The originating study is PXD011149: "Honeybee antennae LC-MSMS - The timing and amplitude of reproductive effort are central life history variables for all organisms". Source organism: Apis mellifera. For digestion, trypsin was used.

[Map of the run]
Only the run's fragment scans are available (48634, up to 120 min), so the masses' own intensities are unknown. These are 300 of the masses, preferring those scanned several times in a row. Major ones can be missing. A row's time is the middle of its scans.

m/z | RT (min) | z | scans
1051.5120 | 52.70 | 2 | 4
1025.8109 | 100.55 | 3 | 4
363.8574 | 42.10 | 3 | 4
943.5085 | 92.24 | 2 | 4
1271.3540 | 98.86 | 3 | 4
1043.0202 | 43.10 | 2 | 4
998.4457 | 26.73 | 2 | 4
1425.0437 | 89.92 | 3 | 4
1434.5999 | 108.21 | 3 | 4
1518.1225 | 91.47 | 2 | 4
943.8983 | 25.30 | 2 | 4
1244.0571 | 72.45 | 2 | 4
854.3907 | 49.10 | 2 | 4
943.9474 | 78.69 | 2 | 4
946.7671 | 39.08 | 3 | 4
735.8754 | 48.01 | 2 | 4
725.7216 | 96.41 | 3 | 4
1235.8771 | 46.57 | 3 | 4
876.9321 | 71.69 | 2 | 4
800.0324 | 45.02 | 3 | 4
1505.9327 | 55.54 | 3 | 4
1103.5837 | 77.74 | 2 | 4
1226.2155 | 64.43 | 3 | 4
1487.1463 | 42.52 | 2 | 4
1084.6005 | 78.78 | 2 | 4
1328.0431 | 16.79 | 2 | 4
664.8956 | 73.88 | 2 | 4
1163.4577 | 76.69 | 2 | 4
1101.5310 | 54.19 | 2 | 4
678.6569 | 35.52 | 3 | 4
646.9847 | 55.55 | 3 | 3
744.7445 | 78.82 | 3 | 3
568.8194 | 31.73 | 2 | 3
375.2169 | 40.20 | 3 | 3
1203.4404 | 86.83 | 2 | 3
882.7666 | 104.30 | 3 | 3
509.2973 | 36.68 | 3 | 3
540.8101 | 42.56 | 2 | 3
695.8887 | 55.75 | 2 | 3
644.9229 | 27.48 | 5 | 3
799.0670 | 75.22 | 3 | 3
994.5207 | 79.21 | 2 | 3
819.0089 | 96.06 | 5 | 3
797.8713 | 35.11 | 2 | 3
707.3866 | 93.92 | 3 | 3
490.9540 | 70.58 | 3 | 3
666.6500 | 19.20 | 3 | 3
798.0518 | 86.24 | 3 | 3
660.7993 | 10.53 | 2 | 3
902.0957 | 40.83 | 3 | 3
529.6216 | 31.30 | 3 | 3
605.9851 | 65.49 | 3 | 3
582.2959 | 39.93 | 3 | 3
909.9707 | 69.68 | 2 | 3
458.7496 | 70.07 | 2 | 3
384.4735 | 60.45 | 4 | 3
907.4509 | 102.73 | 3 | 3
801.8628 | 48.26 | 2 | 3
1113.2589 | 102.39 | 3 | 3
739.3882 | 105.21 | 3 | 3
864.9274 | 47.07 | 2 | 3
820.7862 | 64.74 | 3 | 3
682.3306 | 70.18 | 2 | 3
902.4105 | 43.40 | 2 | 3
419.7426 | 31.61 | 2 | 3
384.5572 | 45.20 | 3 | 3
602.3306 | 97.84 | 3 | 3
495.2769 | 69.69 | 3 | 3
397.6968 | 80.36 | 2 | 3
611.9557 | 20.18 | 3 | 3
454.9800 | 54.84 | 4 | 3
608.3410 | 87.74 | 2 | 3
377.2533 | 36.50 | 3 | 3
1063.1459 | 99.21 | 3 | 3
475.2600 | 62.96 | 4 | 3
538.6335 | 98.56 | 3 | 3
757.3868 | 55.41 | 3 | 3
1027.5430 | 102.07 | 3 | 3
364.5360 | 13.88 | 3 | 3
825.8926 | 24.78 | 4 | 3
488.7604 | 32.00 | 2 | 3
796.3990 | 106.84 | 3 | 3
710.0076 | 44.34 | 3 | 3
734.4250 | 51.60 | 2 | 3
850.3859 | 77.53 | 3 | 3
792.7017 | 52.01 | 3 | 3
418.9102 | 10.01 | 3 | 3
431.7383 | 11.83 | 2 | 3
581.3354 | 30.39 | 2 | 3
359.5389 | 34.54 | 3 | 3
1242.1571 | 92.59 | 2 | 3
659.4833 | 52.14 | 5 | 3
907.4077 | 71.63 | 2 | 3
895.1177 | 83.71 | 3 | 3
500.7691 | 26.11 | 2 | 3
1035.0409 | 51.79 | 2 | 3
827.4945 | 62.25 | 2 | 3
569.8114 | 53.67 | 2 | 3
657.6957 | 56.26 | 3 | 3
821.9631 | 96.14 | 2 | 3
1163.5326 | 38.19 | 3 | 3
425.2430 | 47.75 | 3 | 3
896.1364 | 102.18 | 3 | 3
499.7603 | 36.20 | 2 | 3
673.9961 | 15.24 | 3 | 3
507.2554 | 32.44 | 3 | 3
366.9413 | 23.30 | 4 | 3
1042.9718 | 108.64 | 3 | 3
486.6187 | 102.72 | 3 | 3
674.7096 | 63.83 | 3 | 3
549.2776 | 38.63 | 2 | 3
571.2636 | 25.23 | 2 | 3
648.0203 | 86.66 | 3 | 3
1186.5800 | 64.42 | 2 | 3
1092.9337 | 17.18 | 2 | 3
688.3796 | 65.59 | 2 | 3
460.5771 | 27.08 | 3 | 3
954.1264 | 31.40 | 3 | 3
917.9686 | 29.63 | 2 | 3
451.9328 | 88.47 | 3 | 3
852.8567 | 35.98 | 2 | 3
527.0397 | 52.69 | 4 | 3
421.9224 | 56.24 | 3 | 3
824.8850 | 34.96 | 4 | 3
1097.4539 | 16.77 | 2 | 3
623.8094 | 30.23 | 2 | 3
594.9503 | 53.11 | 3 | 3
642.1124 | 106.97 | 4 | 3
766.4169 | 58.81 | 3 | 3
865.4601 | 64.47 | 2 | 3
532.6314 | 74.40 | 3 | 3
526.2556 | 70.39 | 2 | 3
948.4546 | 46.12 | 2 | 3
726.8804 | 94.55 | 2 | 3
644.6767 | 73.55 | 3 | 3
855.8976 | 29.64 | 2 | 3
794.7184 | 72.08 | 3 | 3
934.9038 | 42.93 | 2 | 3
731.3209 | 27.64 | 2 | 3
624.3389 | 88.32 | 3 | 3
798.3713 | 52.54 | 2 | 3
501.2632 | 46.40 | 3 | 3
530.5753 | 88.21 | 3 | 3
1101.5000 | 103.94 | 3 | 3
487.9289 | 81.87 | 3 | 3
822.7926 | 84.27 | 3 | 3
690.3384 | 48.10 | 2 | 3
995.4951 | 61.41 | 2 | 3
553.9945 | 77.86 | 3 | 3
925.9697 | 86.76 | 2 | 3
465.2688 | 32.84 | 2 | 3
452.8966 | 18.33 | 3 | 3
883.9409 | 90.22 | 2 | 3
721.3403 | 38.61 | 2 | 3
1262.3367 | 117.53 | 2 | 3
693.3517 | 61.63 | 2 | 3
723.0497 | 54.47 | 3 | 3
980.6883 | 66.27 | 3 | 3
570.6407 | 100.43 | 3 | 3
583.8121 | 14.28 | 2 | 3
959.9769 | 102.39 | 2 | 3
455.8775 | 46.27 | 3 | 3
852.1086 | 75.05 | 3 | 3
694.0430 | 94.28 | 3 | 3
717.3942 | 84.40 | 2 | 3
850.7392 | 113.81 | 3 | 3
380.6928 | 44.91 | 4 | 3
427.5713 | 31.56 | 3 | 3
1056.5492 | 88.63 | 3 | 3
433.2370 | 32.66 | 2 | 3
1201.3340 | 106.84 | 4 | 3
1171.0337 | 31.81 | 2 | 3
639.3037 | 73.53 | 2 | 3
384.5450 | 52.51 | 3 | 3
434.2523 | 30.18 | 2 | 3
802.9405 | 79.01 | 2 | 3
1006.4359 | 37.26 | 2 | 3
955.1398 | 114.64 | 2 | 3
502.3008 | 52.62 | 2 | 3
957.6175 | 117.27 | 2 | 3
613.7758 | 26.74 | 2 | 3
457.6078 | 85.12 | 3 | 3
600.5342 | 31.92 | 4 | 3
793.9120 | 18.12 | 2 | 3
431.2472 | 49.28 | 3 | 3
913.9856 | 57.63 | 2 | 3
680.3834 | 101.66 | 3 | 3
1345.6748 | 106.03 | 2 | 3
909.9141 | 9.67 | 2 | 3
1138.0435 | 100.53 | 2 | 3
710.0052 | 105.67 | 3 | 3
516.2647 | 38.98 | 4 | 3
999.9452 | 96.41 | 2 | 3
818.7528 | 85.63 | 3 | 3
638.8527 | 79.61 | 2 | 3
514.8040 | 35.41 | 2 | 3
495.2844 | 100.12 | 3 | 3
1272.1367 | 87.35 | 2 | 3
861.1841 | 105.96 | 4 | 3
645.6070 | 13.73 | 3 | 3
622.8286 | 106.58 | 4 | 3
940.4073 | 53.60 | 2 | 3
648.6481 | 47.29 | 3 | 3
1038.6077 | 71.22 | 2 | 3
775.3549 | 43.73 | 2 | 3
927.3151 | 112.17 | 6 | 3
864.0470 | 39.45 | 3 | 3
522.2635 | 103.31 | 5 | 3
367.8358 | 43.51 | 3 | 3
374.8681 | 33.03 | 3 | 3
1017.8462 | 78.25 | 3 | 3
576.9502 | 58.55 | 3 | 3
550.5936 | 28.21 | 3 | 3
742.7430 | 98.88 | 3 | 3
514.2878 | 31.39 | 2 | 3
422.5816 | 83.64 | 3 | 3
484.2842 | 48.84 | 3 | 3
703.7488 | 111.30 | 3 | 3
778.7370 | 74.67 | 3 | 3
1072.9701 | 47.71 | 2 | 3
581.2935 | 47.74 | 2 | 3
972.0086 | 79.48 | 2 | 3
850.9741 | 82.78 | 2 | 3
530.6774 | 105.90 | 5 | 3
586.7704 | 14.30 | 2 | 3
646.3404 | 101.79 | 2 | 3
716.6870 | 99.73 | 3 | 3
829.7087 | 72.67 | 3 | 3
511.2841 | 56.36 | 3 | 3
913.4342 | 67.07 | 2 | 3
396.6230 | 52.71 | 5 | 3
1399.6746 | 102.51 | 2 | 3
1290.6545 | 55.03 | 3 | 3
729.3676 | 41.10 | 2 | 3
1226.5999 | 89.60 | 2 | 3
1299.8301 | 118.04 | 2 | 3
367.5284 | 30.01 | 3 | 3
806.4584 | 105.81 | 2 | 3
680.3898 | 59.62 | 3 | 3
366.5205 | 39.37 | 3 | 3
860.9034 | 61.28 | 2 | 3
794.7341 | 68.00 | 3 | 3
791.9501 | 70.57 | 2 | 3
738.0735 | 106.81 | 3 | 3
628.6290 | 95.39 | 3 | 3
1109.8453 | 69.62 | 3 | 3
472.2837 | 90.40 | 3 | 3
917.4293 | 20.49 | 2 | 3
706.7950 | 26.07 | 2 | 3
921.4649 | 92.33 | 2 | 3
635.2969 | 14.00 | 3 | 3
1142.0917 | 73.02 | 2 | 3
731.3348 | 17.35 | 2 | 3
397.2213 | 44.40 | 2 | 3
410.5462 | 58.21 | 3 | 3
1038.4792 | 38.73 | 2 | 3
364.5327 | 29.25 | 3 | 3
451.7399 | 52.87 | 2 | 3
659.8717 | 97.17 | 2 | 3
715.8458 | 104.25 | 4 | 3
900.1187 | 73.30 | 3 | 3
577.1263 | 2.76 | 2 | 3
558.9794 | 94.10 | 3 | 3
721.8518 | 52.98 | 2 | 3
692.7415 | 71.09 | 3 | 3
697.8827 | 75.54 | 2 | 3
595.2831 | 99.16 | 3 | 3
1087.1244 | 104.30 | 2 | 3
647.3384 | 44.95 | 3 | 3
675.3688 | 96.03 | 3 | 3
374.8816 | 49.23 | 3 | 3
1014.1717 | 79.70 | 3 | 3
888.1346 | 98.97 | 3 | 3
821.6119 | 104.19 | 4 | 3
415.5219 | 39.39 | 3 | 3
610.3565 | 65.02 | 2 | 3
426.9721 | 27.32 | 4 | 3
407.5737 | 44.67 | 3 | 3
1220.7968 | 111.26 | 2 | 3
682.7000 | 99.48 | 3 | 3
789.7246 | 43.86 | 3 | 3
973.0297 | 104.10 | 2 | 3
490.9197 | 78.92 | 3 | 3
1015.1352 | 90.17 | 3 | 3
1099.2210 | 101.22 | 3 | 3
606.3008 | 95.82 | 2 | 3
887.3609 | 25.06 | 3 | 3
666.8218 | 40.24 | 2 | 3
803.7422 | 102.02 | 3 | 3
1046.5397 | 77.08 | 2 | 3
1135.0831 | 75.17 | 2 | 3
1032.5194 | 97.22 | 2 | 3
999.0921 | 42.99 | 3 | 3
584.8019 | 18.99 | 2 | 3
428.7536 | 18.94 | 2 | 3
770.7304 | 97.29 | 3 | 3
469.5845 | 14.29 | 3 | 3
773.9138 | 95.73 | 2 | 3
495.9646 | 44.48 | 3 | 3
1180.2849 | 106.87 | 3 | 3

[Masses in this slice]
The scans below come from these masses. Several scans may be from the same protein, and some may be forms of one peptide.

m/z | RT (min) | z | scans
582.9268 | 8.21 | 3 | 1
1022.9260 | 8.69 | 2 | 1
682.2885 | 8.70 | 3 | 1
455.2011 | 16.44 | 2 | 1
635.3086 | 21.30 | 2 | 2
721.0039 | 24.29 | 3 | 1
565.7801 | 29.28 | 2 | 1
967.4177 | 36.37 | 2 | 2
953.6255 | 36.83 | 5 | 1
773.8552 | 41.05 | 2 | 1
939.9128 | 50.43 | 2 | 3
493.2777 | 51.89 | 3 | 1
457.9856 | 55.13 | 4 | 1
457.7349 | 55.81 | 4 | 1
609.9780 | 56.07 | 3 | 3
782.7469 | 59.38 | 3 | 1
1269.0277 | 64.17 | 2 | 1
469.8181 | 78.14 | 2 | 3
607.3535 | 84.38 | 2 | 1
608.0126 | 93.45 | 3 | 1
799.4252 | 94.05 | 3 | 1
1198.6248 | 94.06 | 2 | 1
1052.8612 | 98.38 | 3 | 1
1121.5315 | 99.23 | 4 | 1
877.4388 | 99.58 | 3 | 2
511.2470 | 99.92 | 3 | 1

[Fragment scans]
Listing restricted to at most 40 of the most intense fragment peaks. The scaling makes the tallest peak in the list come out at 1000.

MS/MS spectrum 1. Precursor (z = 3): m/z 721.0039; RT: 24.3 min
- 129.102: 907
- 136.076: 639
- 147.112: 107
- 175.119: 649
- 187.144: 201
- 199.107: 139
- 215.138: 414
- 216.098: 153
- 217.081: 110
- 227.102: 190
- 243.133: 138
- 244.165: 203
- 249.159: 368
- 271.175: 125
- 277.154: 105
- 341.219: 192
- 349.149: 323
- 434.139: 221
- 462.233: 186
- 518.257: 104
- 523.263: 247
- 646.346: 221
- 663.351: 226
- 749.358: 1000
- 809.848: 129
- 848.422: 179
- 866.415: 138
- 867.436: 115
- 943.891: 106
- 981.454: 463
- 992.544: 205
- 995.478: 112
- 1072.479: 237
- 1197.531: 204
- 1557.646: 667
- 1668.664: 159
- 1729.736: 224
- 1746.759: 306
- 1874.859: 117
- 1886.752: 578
What each peak is: {"175.119": "y1+", "809.848": "y13++", "1746.759": "y14+", "1874.859": "y15+", "1729.736": "y14-NH3+"}
Putative peptide: [+42.0106]-MIKQEESQVQNNDERDR (confidence 80%)

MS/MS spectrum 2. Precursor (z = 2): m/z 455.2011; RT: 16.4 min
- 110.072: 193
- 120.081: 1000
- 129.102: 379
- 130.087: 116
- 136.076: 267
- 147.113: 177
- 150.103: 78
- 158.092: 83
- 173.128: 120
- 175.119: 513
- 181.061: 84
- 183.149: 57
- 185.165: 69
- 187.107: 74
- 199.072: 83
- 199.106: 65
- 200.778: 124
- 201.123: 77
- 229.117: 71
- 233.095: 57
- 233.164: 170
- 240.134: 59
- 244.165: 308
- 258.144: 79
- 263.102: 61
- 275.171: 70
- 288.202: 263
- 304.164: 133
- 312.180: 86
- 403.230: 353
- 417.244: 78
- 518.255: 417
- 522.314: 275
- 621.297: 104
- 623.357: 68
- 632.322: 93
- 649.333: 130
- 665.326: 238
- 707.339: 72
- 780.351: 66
What each peak is: {"175.119": "y1+", "304.164": "y2+", "403.230": "y3+", "518.255": "y4+", "665.326": "y5+", "780.351": "y6+", "158.092": "y1-NH3+", "201.123": "internal VE-CO", "229.117": "internal VE", "263.102": "internal DF", "120.081": "immonium F"}
Putative peptide: EDFDVER (confidence 99%)

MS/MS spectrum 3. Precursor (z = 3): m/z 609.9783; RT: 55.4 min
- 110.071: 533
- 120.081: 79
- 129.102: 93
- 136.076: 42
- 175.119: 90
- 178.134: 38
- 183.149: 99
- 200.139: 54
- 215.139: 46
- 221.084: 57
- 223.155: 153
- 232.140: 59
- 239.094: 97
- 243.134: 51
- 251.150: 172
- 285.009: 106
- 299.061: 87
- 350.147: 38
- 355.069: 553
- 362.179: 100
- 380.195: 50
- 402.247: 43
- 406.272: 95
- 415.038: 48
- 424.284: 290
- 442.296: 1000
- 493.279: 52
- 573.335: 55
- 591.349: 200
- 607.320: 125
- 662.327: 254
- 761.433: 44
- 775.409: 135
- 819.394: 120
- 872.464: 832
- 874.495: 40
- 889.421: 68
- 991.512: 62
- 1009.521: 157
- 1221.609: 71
What each peak is: {"175.119": "y1+", "402.247": "y3+", "662.327": "y5+", "775.409": "y6+", "872.464": "y7+", "1009.521": "y8+", "1221.609": "y10+", "251.150": "b2+", "380.195": "b3+", "493.279": "b4+", "607.320": "b5+", "819.394": "b7+", "991.512": "y8-H2O+", "362.179": "b3-H2O+", "223.155": "a2+", "215.139": "internal LE-CO", "243.134": "internal LE", "350.147": "internal PDH", "110.071": "immonium H"}
Putative peptide: HLEINPDHPIMENLR (confidence 99%)

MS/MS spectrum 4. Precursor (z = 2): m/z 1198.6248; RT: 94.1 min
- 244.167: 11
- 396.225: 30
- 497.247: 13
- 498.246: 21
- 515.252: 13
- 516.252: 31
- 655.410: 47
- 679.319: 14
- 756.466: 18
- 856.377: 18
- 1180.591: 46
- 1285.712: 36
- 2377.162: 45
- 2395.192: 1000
What each peak is: {"655.410": "y6+", "756.466": "y7+", "1285.712": "y12+"}
Putative peptide: IAAPGIQC[+57.0215]WNPAFDVTPANLIK (confidence 60%)

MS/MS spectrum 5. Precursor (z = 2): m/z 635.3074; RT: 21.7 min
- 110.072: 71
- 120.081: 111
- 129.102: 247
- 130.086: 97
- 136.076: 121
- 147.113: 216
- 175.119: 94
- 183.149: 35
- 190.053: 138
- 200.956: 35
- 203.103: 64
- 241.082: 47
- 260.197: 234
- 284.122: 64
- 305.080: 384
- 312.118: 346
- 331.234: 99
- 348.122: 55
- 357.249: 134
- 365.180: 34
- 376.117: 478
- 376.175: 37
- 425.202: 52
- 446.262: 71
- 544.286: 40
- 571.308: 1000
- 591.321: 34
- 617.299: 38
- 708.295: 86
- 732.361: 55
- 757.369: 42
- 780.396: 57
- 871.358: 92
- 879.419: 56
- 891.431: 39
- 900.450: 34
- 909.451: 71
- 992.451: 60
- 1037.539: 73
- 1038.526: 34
What each peak is: none made
Putative peptide: no confident match

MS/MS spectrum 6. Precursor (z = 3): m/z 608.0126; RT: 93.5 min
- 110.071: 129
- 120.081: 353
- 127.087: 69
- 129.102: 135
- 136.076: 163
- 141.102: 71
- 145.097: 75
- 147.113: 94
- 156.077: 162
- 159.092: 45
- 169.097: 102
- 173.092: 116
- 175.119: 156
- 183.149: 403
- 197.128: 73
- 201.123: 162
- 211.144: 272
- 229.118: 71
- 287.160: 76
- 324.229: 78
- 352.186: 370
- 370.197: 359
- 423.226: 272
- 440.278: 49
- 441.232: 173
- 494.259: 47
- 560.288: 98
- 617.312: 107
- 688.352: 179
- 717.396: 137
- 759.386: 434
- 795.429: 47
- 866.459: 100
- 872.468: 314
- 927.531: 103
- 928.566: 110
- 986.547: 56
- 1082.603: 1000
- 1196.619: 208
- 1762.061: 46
What each peak is: none made
Putative peptide: unassigned

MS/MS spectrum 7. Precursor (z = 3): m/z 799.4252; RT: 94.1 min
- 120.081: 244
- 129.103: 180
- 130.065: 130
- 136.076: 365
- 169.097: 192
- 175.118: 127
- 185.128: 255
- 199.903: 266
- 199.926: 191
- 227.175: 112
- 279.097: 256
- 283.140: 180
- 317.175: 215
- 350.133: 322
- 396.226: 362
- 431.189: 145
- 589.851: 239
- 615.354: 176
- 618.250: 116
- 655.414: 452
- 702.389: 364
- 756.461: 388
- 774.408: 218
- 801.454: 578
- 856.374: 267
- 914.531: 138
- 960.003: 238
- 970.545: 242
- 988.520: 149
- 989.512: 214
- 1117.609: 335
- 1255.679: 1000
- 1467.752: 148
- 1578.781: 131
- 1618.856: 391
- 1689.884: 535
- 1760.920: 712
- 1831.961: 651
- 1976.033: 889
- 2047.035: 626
What each peak is: {"655.414": "y6+", "756.461": "y7+", "185.128": "b2+", "129.103": "y1-H2O+", "120.081": "immonium F"}
Putative peptide: IAAPGIQC[+57.0215]WNPAFDVTPANLIK (confidence 60%)

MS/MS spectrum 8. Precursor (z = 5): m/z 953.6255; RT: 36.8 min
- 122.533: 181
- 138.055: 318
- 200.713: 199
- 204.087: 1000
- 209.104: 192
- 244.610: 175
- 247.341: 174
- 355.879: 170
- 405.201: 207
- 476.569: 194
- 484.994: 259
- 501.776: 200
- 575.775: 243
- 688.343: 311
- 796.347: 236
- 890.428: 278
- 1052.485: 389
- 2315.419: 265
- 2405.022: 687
What each peak is: none made
Putative peptide: unidentified

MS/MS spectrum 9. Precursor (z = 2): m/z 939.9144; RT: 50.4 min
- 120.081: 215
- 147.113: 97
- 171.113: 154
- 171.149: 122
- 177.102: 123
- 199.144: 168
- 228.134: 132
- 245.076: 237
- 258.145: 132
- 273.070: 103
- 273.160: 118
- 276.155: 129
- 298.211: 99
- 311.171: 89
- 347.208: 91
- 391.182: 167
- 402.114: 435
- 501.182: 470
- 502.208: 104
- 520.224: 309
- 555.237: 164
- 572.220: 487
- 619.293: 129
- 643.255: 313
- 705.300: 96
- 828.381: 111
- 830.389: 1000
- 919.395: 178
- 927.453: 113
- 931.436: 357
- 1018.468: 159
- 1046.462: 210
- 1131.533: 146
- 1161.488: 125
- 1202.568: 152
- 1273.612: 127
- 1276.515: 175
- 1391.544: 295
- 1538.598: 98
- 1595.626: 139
What each peak is: {"147.113": "y1+", "276.155": "y2+", "391.182": "y3+", "520.224": "y4+", "619.293": "y5+", "830.389": "y7+", "931.436": "y8+", "1046.462": "y9+", "1161.488": "y10+", "1276.515": "y11+", "1391.544": "y12+", "1538.598": "y13+", "1595.626": "y14+", "171.113": "b2+", "258.145": "y2-H2O+", "228.134": "internal GLG", "245.076": "internal ED", "311.171": "internal PNV", "555.237": "internal PNVED", "120.081": "immonium F"}
Putative peptide: LGLGFDDDDTPNVEDEK (confidence 99%)

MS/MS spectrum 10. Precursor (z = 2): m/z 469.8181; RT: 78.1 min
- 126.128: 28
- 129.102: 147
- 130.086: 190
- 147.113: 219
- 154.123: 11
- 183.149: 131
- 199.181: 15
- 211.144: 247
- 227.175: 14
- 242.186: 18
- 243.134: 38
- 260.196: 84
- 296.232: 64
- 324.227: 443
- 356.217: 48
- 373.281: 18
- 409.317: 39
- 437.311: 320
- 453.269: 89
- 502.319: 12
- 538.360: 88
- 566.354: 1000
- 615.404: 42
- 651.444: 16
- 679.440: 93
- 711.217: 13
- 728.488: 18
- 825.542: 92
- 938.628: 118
What each peak is: {"147.113": "y1+", "260.196": "y2+", "373.281": "y3+", "243.134": "b2+", "356.217": "b3+", "453.269": "b4+", "566.354": "b5+", "679.440": "b6+", "129.102": "y1-H2O+", "130.086": "y1-NH3+", "242.186": "y2-H2O+", "538.360": "a5+", "651.444": "a6+", "938.628": "precursor+", "183.149": "internal LP-CO", "199.181": "internal IL-CO", "211.144": "internal LP", "227.175": "internal IL", "324.227": "internal ILP", "437.311": "internal ILPL"}
Putative peptide: EILPLILK (confidence 98%)

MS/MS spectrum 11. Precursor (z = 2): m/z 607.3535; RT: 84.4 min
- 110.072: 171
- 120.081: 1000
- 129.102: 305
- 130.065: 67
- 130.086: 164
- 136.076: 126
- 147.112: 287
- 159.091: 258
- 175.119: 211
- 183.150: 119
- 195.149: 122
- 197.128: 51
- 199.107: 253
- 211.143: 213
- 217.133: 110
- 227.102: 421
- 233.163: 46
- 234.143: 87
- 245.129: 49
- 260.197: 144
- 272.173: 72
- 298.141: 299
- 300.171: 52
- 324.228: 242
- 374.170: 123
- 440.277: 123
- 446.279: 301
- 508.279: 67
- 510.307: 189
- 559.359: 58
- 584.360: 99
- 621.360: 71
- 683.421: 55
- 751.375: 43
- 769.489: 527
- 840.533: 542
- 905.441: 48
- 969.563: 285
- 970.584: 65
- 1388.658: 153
What each peak is: {"147.112": "y1+", "260.197": "y2+", "446.279": "y3+", "559.359": "y4+", "769.489": "y6+", "840.533": "y7+", "245.129": "b2+", "374.170": "b3+", "129.102": "y1-H2O+", "130.086": "y1-NH3+", "217.133": "a2+", "183.150": "internal PL-CO", "199.107": "internal PE-CO", "211.143": "internal PL", "227.102": "internal PE", "272.173": "internal IW-CO", "298.141": "internal PEA", "300.171": "internal IW", "324.228": "internal PLI", "508.279": "internal PEAPL", "510.307": "internal PLIW", "621.360": "internal PEAPLI", "120.081": "immonium F", "159.091": "immonium W"}
Putative peptide: FPEAPLIWLK (confidence 99%)

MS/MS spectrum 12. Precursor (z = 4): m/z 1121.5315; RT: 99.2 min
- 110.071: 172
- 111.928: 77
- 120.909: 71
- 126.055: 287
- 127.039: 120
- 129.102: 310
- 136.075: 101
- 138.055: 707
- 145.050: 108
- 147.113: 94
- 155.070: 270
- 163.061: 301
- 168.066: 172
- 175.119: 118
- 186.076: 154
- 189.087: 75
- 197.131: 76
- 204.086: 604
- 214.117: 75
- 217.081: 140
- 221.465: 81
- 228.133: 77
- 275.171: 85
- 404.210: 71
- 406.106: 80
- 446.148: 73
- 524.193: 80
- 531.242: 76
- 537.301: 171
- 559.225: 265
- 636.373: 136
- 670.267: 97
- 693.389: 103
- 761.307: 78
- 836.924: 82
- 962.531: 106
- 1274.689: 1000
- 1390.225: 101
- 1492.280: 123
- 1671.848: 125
What each peak is: none made
Putative peptide: not identified

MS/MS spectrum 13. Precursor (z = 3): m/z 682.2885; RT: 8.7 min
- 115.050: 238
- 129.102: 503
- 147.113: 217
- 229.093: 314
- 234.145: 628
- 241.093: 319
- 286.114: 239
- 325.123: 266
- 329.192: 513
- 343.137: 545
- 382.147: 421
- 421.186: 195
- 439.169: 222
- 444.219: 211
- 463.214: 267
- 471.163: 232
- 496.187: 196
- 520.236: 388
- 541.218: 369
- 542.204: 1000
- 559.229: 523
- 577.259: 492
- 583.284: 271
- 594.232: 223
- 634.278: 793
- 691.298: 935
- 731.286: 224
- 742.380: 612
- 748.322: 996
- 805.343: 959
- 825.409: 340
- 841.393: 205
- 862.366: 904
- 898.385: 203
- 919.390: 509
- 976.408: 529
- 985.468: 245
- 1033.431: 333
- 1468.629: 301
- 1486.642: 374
What each peak is: {"147.113": "y1+", "234.145": "y2+", "463.214": "y5+", "520.236": "y6+", "577.259": "y7+", "634.278": "y8+", "691.298": "y9+", "748.322": "y10+", "805.343": "y11+", "862.366": "y12+", "919.390": "y13+", "976.408": "y14+", "1033.431": "y15+", "559.229": "b5+", "898.385": "b10+", "129.102": "y1-H2O+", "594.232": "y18-NH3++", "1468.629": "y22-H2O+", "471.163": "b4-NH3+", "541.218": "b5-H2O+", "542.204": "b5-NH3+", "115.050": "internal GG", "229.093": "internal GGGG"}
Putative peptide: QNMNAPAGGGGGGGGGGGGGGGGGDSK (confidence 99%)

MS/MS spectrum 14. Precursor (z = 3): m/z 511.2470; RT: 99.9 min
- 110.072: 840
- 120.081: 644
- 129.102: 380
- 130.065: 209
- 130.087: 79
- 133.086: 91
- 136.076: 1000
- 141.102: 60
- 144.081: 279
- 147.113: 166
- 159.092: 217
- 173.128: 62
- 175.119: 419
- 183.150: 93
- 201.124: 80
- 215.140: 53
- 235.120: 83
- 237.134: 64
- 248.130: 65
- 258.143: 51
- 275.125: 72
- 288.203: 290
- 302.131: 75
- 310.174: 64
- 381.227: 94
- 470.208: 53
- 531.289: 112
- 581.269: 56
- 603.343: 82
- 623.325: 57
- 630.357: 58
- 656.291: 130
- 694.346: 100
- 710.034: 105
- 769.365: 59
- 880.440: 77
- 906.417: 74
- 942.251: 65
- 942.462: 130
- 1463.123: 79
What each peak is: none made
Putative peptide: no reliable match

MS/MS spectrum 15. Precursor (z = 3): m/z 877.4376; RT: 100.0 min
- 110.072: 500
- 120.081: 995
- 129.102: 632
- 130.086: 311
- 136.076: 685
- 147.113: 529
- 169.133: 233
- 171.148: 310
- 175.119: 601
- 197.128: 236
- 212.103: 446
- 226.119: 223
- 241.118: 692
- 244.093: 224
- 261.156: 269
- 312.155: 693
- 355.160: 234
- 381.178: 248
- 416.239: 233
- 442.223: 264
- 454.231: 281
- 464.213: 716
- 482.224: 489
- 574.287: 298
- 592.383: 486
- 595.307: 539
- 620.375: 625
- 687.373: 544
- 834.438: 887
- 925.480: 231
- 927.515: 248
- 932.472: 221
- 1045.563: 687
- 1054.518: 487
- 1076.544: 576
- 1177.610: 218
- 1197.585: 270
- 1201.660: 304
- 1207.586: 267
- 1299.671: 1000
What each peak is: {"147.113": "y1+", "574.287": "y5+", "687.373": "y6+", "834.438": "y7+", "1076.544": "y9+", "1207.586": "y10+", "442.223": "b4+", "1054.518": "b10+", "129.102": "y1-H2O+", "130.086": "y1-NH3+", "171.148": "a2+", "120.081": "immonium F"}
Putative peptide: VVDQLNGDNVIGQAMNQFLNQNAK (confidence 90%)

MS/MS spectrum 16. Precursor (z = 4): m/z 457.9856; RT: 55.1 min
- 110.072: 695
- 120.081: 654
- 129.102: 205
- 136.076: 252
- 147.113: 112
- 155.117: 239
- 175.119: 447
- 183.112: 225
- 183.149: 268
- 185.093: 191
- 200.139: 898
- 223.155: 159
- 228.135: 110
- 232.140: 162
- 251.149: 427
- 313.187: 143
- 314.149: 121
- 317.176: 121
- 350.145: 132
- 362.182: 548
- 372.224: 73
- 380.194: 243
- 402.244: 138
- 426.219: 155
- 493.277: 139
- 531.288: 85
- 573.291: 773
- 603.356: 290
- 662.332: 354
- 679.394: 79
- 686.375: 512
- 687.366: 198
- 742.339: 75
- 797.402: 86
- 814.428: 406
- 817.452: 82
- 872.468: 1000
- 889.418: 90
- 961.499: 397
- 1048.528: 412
What each peak is: {"175.119": "y1+", "402.244": "y3+", "531.288": "y4+", "662.332": "y5+", "872.468": "y7+", "251.149": "b2+", "380.194": "b3+", "493.277": "b4+", "362.182": "b3-H2O+", "223.155": "a2+", "200.139": "internal IN-CO", "228.135": "internal IN", "350.145": "internal PDH", "110.072": "immonium H"}
Putative peptide: HLEINPDHPIMENLR with an M+1 precursor (confidence 99%)

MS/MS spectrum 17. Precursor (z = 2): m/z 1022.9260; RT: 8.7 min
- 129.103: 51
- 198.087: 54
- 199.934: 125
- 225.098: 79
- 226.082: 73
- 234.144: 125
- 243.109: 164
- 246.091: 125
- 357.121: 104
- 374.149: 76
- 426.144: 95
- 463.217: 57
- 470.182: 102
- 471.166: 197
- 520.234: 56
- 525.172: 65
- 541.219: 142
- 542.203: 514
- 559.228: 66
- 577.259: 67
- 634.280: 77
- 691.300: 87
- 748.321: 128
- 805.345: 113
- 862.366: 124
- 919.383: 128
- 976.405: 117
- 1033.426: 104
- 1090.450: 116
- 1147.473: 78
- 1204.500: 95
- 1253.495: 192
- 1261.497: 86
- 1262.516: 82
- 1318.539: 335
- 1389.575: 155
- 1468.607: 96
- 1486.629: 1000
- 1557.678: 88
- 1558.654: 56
Same neutral mass as scan 13, at another charge and at about the same time. Shared peaks include scan 13's y8+, y9+, y10+, y11+, y12+, y13+, y14+ and y15+.
What each peak is: {"234.144": "y2+", "463.217": "y5+", "520.234": "y6+", "577.259": "y7+", "634.280": "y8+", "691.300": "y9+", "748.321": "y10+", "805.345": "y11+", "862.366": "y12+", "919.383": "y13+", "976.405": "y14+", "1033.426": "y15+", "1090.450": "y16+", "1147.473": "y17+", "1204.500": "y18+", "1318.539": "y20+", "1389.575": "y21+", "1486.629": "y22+", "1557.678": "y23+", "243.109": "b2+", "374.149": "b3+", "559.228": "b5+", "1468.607": "b20+", "129.103": "y1-H2O+", "225.098": "b2-H2O+", "226.082": "b2-NH3+", "357.121": "b3-NH3+", "470.182": "b4-H2O+", "471.166": "b4-NH3+", "541.219": "b5-H2O+", "542.203": "b5-NH3+", "246.091": "internal NM"}
Putative peptide: QNMNAPAGGGGGGGGGGGGGGGGGDSK (confidence 99%)

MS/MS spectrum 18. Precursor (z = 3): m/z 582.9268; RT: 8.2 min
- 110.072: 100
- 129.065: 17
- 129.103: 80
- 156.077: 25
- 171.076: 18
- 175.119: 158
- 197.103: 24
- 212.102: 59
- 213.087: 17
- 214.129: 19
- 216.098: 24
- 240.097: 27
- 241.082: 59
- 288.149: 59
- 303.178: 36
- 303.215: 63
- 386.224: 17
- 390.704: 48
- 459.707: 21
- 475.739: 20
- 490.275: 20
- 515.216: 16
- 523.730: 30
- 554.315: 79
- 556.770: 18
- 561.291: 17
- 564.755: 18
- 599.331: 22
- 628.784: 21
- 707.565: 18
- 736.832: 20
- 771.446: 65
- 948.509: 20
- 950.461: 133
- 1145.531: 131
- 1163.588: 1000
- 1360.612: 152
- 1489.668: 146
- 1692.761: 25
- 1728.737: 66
What each peak is: {"175.119": "y1+", "288.149": "y4++", "459.707": "y7++", "523.730": "y8++", "1145.531": "y9+", "1360.612": "y11+", "1489.668": "y12+", "515.216": "y8-NH3++", "564.755": "y9-NH3++", "628.784": "y10-NH3++", "736.832": "y12-NH3++", "240.097": "b2-H2O+", "241.082": "b2-NH3+"}
Putative peptide: QEESQVQNNDERDR (confidence 99%)

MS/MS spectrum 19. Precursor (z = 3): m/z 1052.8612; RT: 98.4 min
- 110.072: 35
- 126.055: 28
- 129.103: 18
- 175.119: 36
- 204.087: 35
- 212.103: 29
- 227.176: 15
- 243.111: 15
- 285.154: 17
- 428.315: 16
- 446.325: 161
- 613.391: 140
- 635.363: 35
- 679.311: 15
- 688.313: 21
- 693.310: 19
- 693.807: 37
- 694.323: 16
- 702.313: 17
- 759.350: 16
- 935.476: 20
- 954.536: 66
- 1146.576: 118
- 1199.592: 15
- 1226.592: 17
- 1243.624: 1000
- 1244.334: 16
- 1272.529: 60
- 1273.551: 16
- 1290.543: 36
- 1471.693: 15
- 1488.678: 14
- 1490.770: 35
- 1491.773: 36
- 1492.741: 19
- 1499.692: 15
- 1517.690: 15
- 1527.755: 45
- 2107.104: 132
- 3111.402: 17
What each peak is: {"175.119": "y1+", "935.476": "y7+", "1146.576": "y9+", "1243.624": "y10+", "1527.755": "y13+", "243.111": "b2+", "759.350": "b7+", "1290.543": "b12+", "702.313": "b13++", "1226.592": "y10-NH3+", "1272.529": "b12-H2O+", "693.310": "b13-H2O++", "693.807": "b13-NH3++", "1499.692": "b14-NH3+", "212.103": "internal PN", "227.176": "internal IL", "285.154": "internal IGN"}
Putative peptide: QNTN[+0.9840]GSRPMSDTILIGNLPPNTTWQMLR (confidence 75%)

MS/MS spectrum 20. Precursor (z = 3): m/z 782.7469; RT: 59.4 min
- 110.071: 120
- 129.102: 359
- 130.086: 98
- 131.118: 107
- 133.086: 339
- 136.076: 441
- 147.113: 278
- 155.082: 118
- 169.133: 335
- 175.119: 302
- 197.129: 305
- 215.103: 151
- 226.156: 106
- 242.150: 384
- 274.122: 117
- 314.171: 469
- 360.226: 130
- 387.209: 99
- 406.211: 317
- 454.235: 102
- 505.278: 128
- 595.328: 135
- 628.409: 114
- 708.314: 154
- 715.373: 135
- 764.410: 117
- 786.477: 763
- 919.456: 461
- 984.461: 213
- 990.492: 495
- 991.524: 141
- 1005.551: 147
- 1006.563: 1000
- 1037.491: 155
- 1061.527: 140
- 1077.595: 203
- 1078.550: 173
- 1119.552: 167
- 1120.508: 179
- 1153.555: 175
What each peak is: {"175.119": "y1+", "628.409": "y6+", "786.477": "y8+", "1006.563": "y10+", "1077.595": "y11+", "984.461": "b9+", "242.150": "internal ALG", "110.071": "immonium H", "136.076": "immonium Y"}
Putative peptide: ILTHC[+57.0215]NTGSLATAGYGTALGVIR (confidence 90%)
Likely co-fragmented peptide: VDVMEAGLEDVC[+57.0215]VK (2+, m/z 782.37): y1+ 147.113, b2+ 215.103, b3+ 314.171, y3+ 406.211, y4+ 505.278, y9+ 990.492

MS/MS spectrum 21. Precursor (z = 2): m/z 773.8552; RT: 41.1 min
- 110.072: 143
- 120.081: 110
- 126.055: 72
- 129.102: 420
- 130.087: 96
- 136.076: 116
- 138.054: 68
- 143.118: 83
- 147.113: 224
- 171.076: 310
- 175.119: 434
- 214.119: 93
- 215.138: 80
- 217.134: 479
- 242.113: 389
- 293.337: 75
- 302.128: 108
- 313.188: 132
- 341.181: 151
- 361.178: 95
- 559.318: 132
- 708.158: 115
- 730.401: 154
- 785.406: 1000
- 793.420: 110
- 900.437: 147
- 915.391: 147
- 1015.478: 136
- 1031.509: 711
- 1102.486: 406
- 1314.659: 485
What each peak is: {"175.119": "y1+", "559.318": "y5+", "785.406": "y7+", "900.437": "y8+", "1015.478": "y9+", "1102.486": "y10+", "120.081": "immonium F"}
Putative peptide: EAPFSDDPEALAER (confidence 90%)

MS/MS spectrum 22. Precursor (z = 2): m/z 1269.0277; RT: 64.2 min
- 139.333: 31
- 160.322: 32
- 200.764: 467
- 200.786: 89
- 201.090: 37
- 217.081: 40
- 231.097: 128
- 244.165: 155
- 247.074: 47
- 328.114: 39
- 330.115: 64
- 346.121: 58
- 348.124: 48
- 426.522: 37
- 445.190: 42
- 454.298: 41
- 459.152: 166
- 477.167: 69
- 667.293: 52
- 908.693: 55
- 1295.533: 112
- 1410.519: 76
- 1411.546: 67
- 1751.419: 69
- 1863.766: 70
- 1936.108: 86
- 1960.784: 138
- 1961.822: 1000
What each peak is: {"1295.533": "y11+", "1961.822": "y17+", "247.074": "b2+", "348.124": "b3+", "477.167": "b4+", "330.115": "b3-H2O+", "459.152": "b4-H2O+", "217.081": "internal DT", "231.097": "internal TE", "328.114": "internal DTE-H2O", "346.121": "internal DTE", "445.190": "internal DTEV", "667.293": "internal PPLEDD"}
Putative peptide: MDTEVPPLEDDTEEASRMEEVD (confidence 60%)

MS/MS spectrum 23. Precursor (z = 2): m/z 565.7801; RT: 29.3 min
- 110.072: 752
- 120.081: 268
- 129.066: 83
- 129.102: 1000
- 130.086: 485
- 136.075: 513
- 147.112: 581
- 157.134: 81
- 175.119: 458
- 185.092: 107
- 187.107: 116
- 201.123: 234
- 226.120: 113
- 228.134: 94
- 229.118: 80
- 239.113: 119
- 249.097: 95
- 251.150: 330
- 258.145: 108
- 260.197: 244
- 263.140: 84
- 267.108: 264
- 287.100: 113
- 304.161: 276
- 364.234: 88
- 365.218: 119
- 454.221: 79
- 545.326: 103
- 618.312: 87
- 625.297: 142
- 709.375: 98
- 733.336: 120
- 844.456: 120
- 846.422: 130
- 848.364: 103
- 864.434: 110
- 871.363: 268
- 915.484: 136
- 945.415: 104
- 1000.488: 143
What each peak is: {"147.112": "y1+", "260.197": "y2+", "864.434": "y8+", "267.108": "b2+", "625.297": "b6+", "871.363": "b8+", "129.102": "y1-H2O+", "130.086": "y1-NH3+", "249.097": "b2-H2O+", "239.113": "a2+", "110.072": "immonium H"}
Putative peptide: HESTLGMDLK (confidence 70%)

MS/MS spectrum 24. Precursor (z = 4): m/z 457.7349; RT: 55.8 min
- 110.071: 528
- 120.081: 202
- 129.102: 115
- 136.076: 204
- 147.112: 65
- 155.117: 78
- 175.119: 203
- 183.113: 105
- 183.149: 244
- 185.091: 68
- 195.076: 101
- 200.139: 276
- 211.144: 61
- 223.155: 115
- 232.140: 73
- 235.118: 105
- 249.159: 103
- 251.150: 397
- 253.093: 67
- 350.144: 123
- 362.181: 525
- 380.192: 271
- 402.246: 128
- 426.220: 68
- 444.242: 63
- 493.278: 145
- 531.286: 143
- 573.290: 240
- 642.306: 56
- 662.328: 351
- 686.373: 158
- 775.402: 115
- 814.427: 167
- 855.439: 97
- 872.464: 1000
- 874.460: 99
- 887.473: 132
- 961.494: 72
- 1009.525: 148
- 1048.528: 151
The same neutral mass as scan 3, in a different charge state and at about the same time. The peaks in common include that scan's b2+, b3+, b4+, y1+, y3+, y5+, y7+ and y8+.
What each peak is: {"175.119": "y1+", "402.246": "y3+", "531.286": "y4+", "662.328": "y5+", "872.464": "y7+", "1009.525": "y8+", "251.150": "b2+", "380.192": "b3+", "493.278": "b4+", "855.439": "y7-NH3+", "362.181": "b3-H2O+", "223.155": "a2+", "183.149": "internal PI-CO", "211.144": "internal PI", "235.118": "internal HP", "253.093": "internal DH", "350.144": "internal PDH", "110.071": "immonium H"}
Putative peptide: HLEINPDHPIMENLR (confidence 99%)

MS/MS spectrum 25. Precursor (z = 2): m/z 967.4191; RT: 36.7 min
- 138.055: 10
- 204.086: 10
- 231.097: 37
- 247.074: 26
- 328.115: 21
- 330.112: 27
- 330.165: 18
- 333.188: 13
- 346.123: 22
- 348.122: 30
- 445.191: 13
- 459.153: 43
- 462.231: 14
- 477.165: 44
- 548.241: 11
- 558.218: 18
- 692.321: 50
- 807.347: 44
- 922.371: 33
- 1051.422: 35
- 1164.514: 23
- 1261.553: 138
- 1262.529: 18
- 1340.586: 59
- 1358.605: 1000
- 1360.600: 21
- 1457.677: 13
What each peak is: {"333.188": "y3+", "462.231": "y4+", "692.321": "y6+", "807.347": "y7+", "922.371": "y8+", "1051.422": "y9+", "1261.553": "y11+", "1358.605": "y12+", "1457.677": "y13+", "247.074": "b2+", "348.122": "b3+", "477.165": "b4+", "1340.586": "y12-H2O+", "330.112": "b3-H2O+", "459.153": "b4-H2O+", "558.218": "b5-H2O+", "231.097": "internal TE", "328.115": "internal DTE-H2O", "330.165": "internal TEV", "346.123": "internal DTE", "445.191": "internal DTEV"}
Putative peptide: MDTEVPPLEDDTEEASR (confidence 99%)

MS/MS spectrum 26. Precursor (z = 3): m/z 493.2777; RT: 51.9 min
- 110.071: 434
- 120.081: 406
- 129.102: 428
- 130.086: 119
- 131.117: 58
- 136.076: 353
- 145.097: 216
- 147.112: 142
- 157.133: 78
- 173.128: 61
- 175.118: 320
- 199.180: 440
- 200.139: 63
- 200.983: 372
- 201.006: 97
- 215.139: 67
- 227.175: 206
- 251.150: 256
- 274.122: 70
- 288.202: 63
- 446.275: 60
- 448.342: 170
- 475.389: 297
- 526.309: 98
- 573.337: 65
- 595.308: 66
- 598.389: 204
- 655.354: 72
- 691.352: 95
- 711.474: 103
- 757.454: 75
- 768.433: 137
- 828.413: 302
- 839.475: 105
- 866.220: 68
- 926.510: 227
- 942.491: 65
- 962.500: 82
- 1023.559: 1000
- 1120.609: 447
What each peak is: {"175.118": "y1+", "526.309": "y4+", "655.354": "y5+", "768.433": "y6+", "839.475": "y7+", "926.510": "y8+", "1023.559": "y9+", "1120.609": "y10+", "227.175": "b2+", "199.180": "a2+", "215.139": "internal LT", "251.150": "internal HL", "595.308": "internal PPSALE", "110.071": "immonium H"}
Putative peptide: IIMPPSALEHLTR (confidence 99%)

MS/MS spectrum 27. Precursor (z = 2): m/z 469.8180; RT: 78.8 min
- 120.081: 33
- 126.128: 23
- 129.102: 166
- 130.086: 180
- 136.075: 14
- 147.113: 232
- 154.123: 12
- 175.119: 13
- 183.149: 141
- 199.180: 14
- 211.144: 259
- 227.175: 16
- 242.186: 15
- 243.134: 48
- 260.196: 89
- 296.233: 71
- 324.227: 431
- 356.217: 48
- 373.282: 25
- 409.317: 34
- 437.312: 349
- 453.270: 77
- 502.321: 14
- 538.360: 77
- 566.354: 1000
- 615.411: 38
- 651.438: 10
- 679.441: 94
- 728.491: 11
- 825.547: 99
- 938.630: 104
Same precursor as scan 10. The peaks in common include scan 10's b2+, b3+, b4+, b5+, b6+, y1+, y2+ and y3+.
What each peak is: {"147.113": "y1+", "260.196": "y2+", "373.282": "y3+", "243.134": "b2+", "356.217": "b3+", "453.270": "b4+", "566.354": "b5+", "679.441": "b6+", "129.102": "y1-H2O+", "130.086": "y1-NH3+", "242.186": "y2-H2O+", "538.360": "a5+", "938.630": "precursor+", "183.149": "internal LP-CO", "199.180": "internal IL-CO", "211.144": "internal LP", "227.175": "internal IL", "324.227": "internal ILP", "437.312": "internal ILPL"}
Putative peptide: EILPLILK (confidence 98%)

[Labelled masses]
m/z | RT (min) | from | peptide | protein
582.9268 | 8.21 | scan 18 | QEESQVQNNDERDR | Myelin expression factor 2 isoform X2 (A0A7M7L7G8)
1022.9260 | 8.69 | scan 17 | QNMNAPAGGGGGGGGGGGGGGGGGDSK | Myelin expression factor 2 isoform X2 (A0A7M7L7G8)
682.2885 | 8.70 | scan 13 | QNMNAPAGGGGGGGGGGGGGGGGGDSK | Myelin expression factor 2 isoform X2 (A0A7M7L7G8)
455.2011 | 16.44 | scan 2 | EDFDVER | Myelin expression factor 2 isoform X2 (A0A7M7L7G8)
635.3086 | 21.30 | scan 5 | unknown | -
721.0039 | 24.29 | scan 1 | [+42.0106]-MIKQEESQVQNNDERDR (uncertain) | Myelin expression factor 2 isoform X2 (A0A7M7L7G8), if the peptide is right
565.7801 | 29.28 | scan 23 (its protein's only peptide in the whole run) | HESTLGMDLK (uncertain) | 60S ribosomal protein L29 (A0A7M7GND3), if the peptide is right (rests on one peptide)
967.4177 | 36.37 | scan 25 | MDTEVPPLEDDTEEASR | Heat shock protein 83 (A0A8U0WQG7)
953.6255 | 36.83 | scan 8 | unknown | -
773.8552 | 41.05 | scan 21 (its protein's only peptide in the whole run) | EAPFSDDPEALAER | choline-phosphate cytidylyltransferase (A0A7M7L7L3) (rests on one peptide)
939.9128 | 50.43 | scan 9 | LGLGFDDDDTPNVEDEK | Heat shock protein 83 (A0A8U0WQG7)
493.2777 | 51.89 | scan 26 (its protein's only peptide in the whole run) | IIMPPSALEHLTR | Ubiquitin fusion degradation protein 1 homolog (A0A7M7TFE5) (rests on one peptide)
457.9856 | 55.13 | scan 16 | HLEINPDHPIMENLR with an M+1 precursor | Heat shock protein 83 (A0A8U0WQG7)
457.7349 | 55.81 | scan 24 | HLEINPDHPIMENLR | Heat shock protein 83 (A0A8U0WQG7)
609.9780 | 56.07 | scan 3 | HLEINPDHPIMENLR | Heat shock protein 83 (A0A8U0WQG7)
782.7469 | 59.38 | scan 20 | ILTHC[+57.0215]NTGSLATAGYGTALGVIR | Methylthioribose-1-phosphate isomerase (A0A7M7R300)
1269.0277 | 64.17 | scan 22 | MDTEVPPLEDDTEEASRMEEVD (uncertain) | Heat shock protein 83 (A0A8U0WQG7), if the peptide is right
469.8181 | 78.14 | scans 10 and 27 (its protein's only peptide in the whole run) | EILPLILK | Small subunit processome component 20 homolog (A0A7M7MKQ3) (rests on one peptide)
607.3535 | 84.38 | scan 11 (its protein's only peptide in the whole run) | FPEAPLIWLK | Transmembrane protein 214-A (A0A7M7LMR3) (rests on one peptide)
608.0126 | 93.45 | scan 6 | unknown | -
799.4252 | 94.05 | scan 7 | IAAPGIQC[+57.0215]WNPAFDVTPANLIK (uncertain) | Methylthioribose-1-phosphate isomerase (A0A7M7R300), if the peptide is right
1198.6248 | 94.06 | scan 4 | IAAPGIQC[+57.0215]WNPAFDVTPANLIK (uncertain) | Methylthioribose-1-phosphate isomerase (A0A7M7R300), if the peptide is right
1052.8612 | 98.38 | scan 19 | QNTN[+0.9840]GSRPMSDTILIGNLPPNTTWQMLR (uncertain) | Myelin expression factor 2 isoform X2 (A0A7M7L7G8), if the peptide is right
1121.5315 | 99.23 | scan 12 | unknown | -
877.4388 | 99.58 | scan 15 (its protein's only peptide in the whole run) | VVDQLNGDNVIGQAMNQFLNQNAK | Uncharacterized protein LOC727028 (A0A7M7FZE0) (rests on one peptide)
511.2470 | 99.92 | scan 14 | unknown | -

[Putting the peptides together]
- Scans 2, 13, 17 and 18: 3 peptides of Myelin expression factor 2 isoform X2 (LOC411969, A0A7M7L7G8). These scans cover residues 4-17, 130-136 and 168-194 of its 574 residues. Scans 1 and 19 may belong here too.
- Scans 3, 9, 16, 24 and 25: 3 peptides of Heat shock protein 83 (408928, A0A8U0WQG7). These scans cover residues 625-639 and 686-719 of its 724 residues. Scan 22 may belong here too.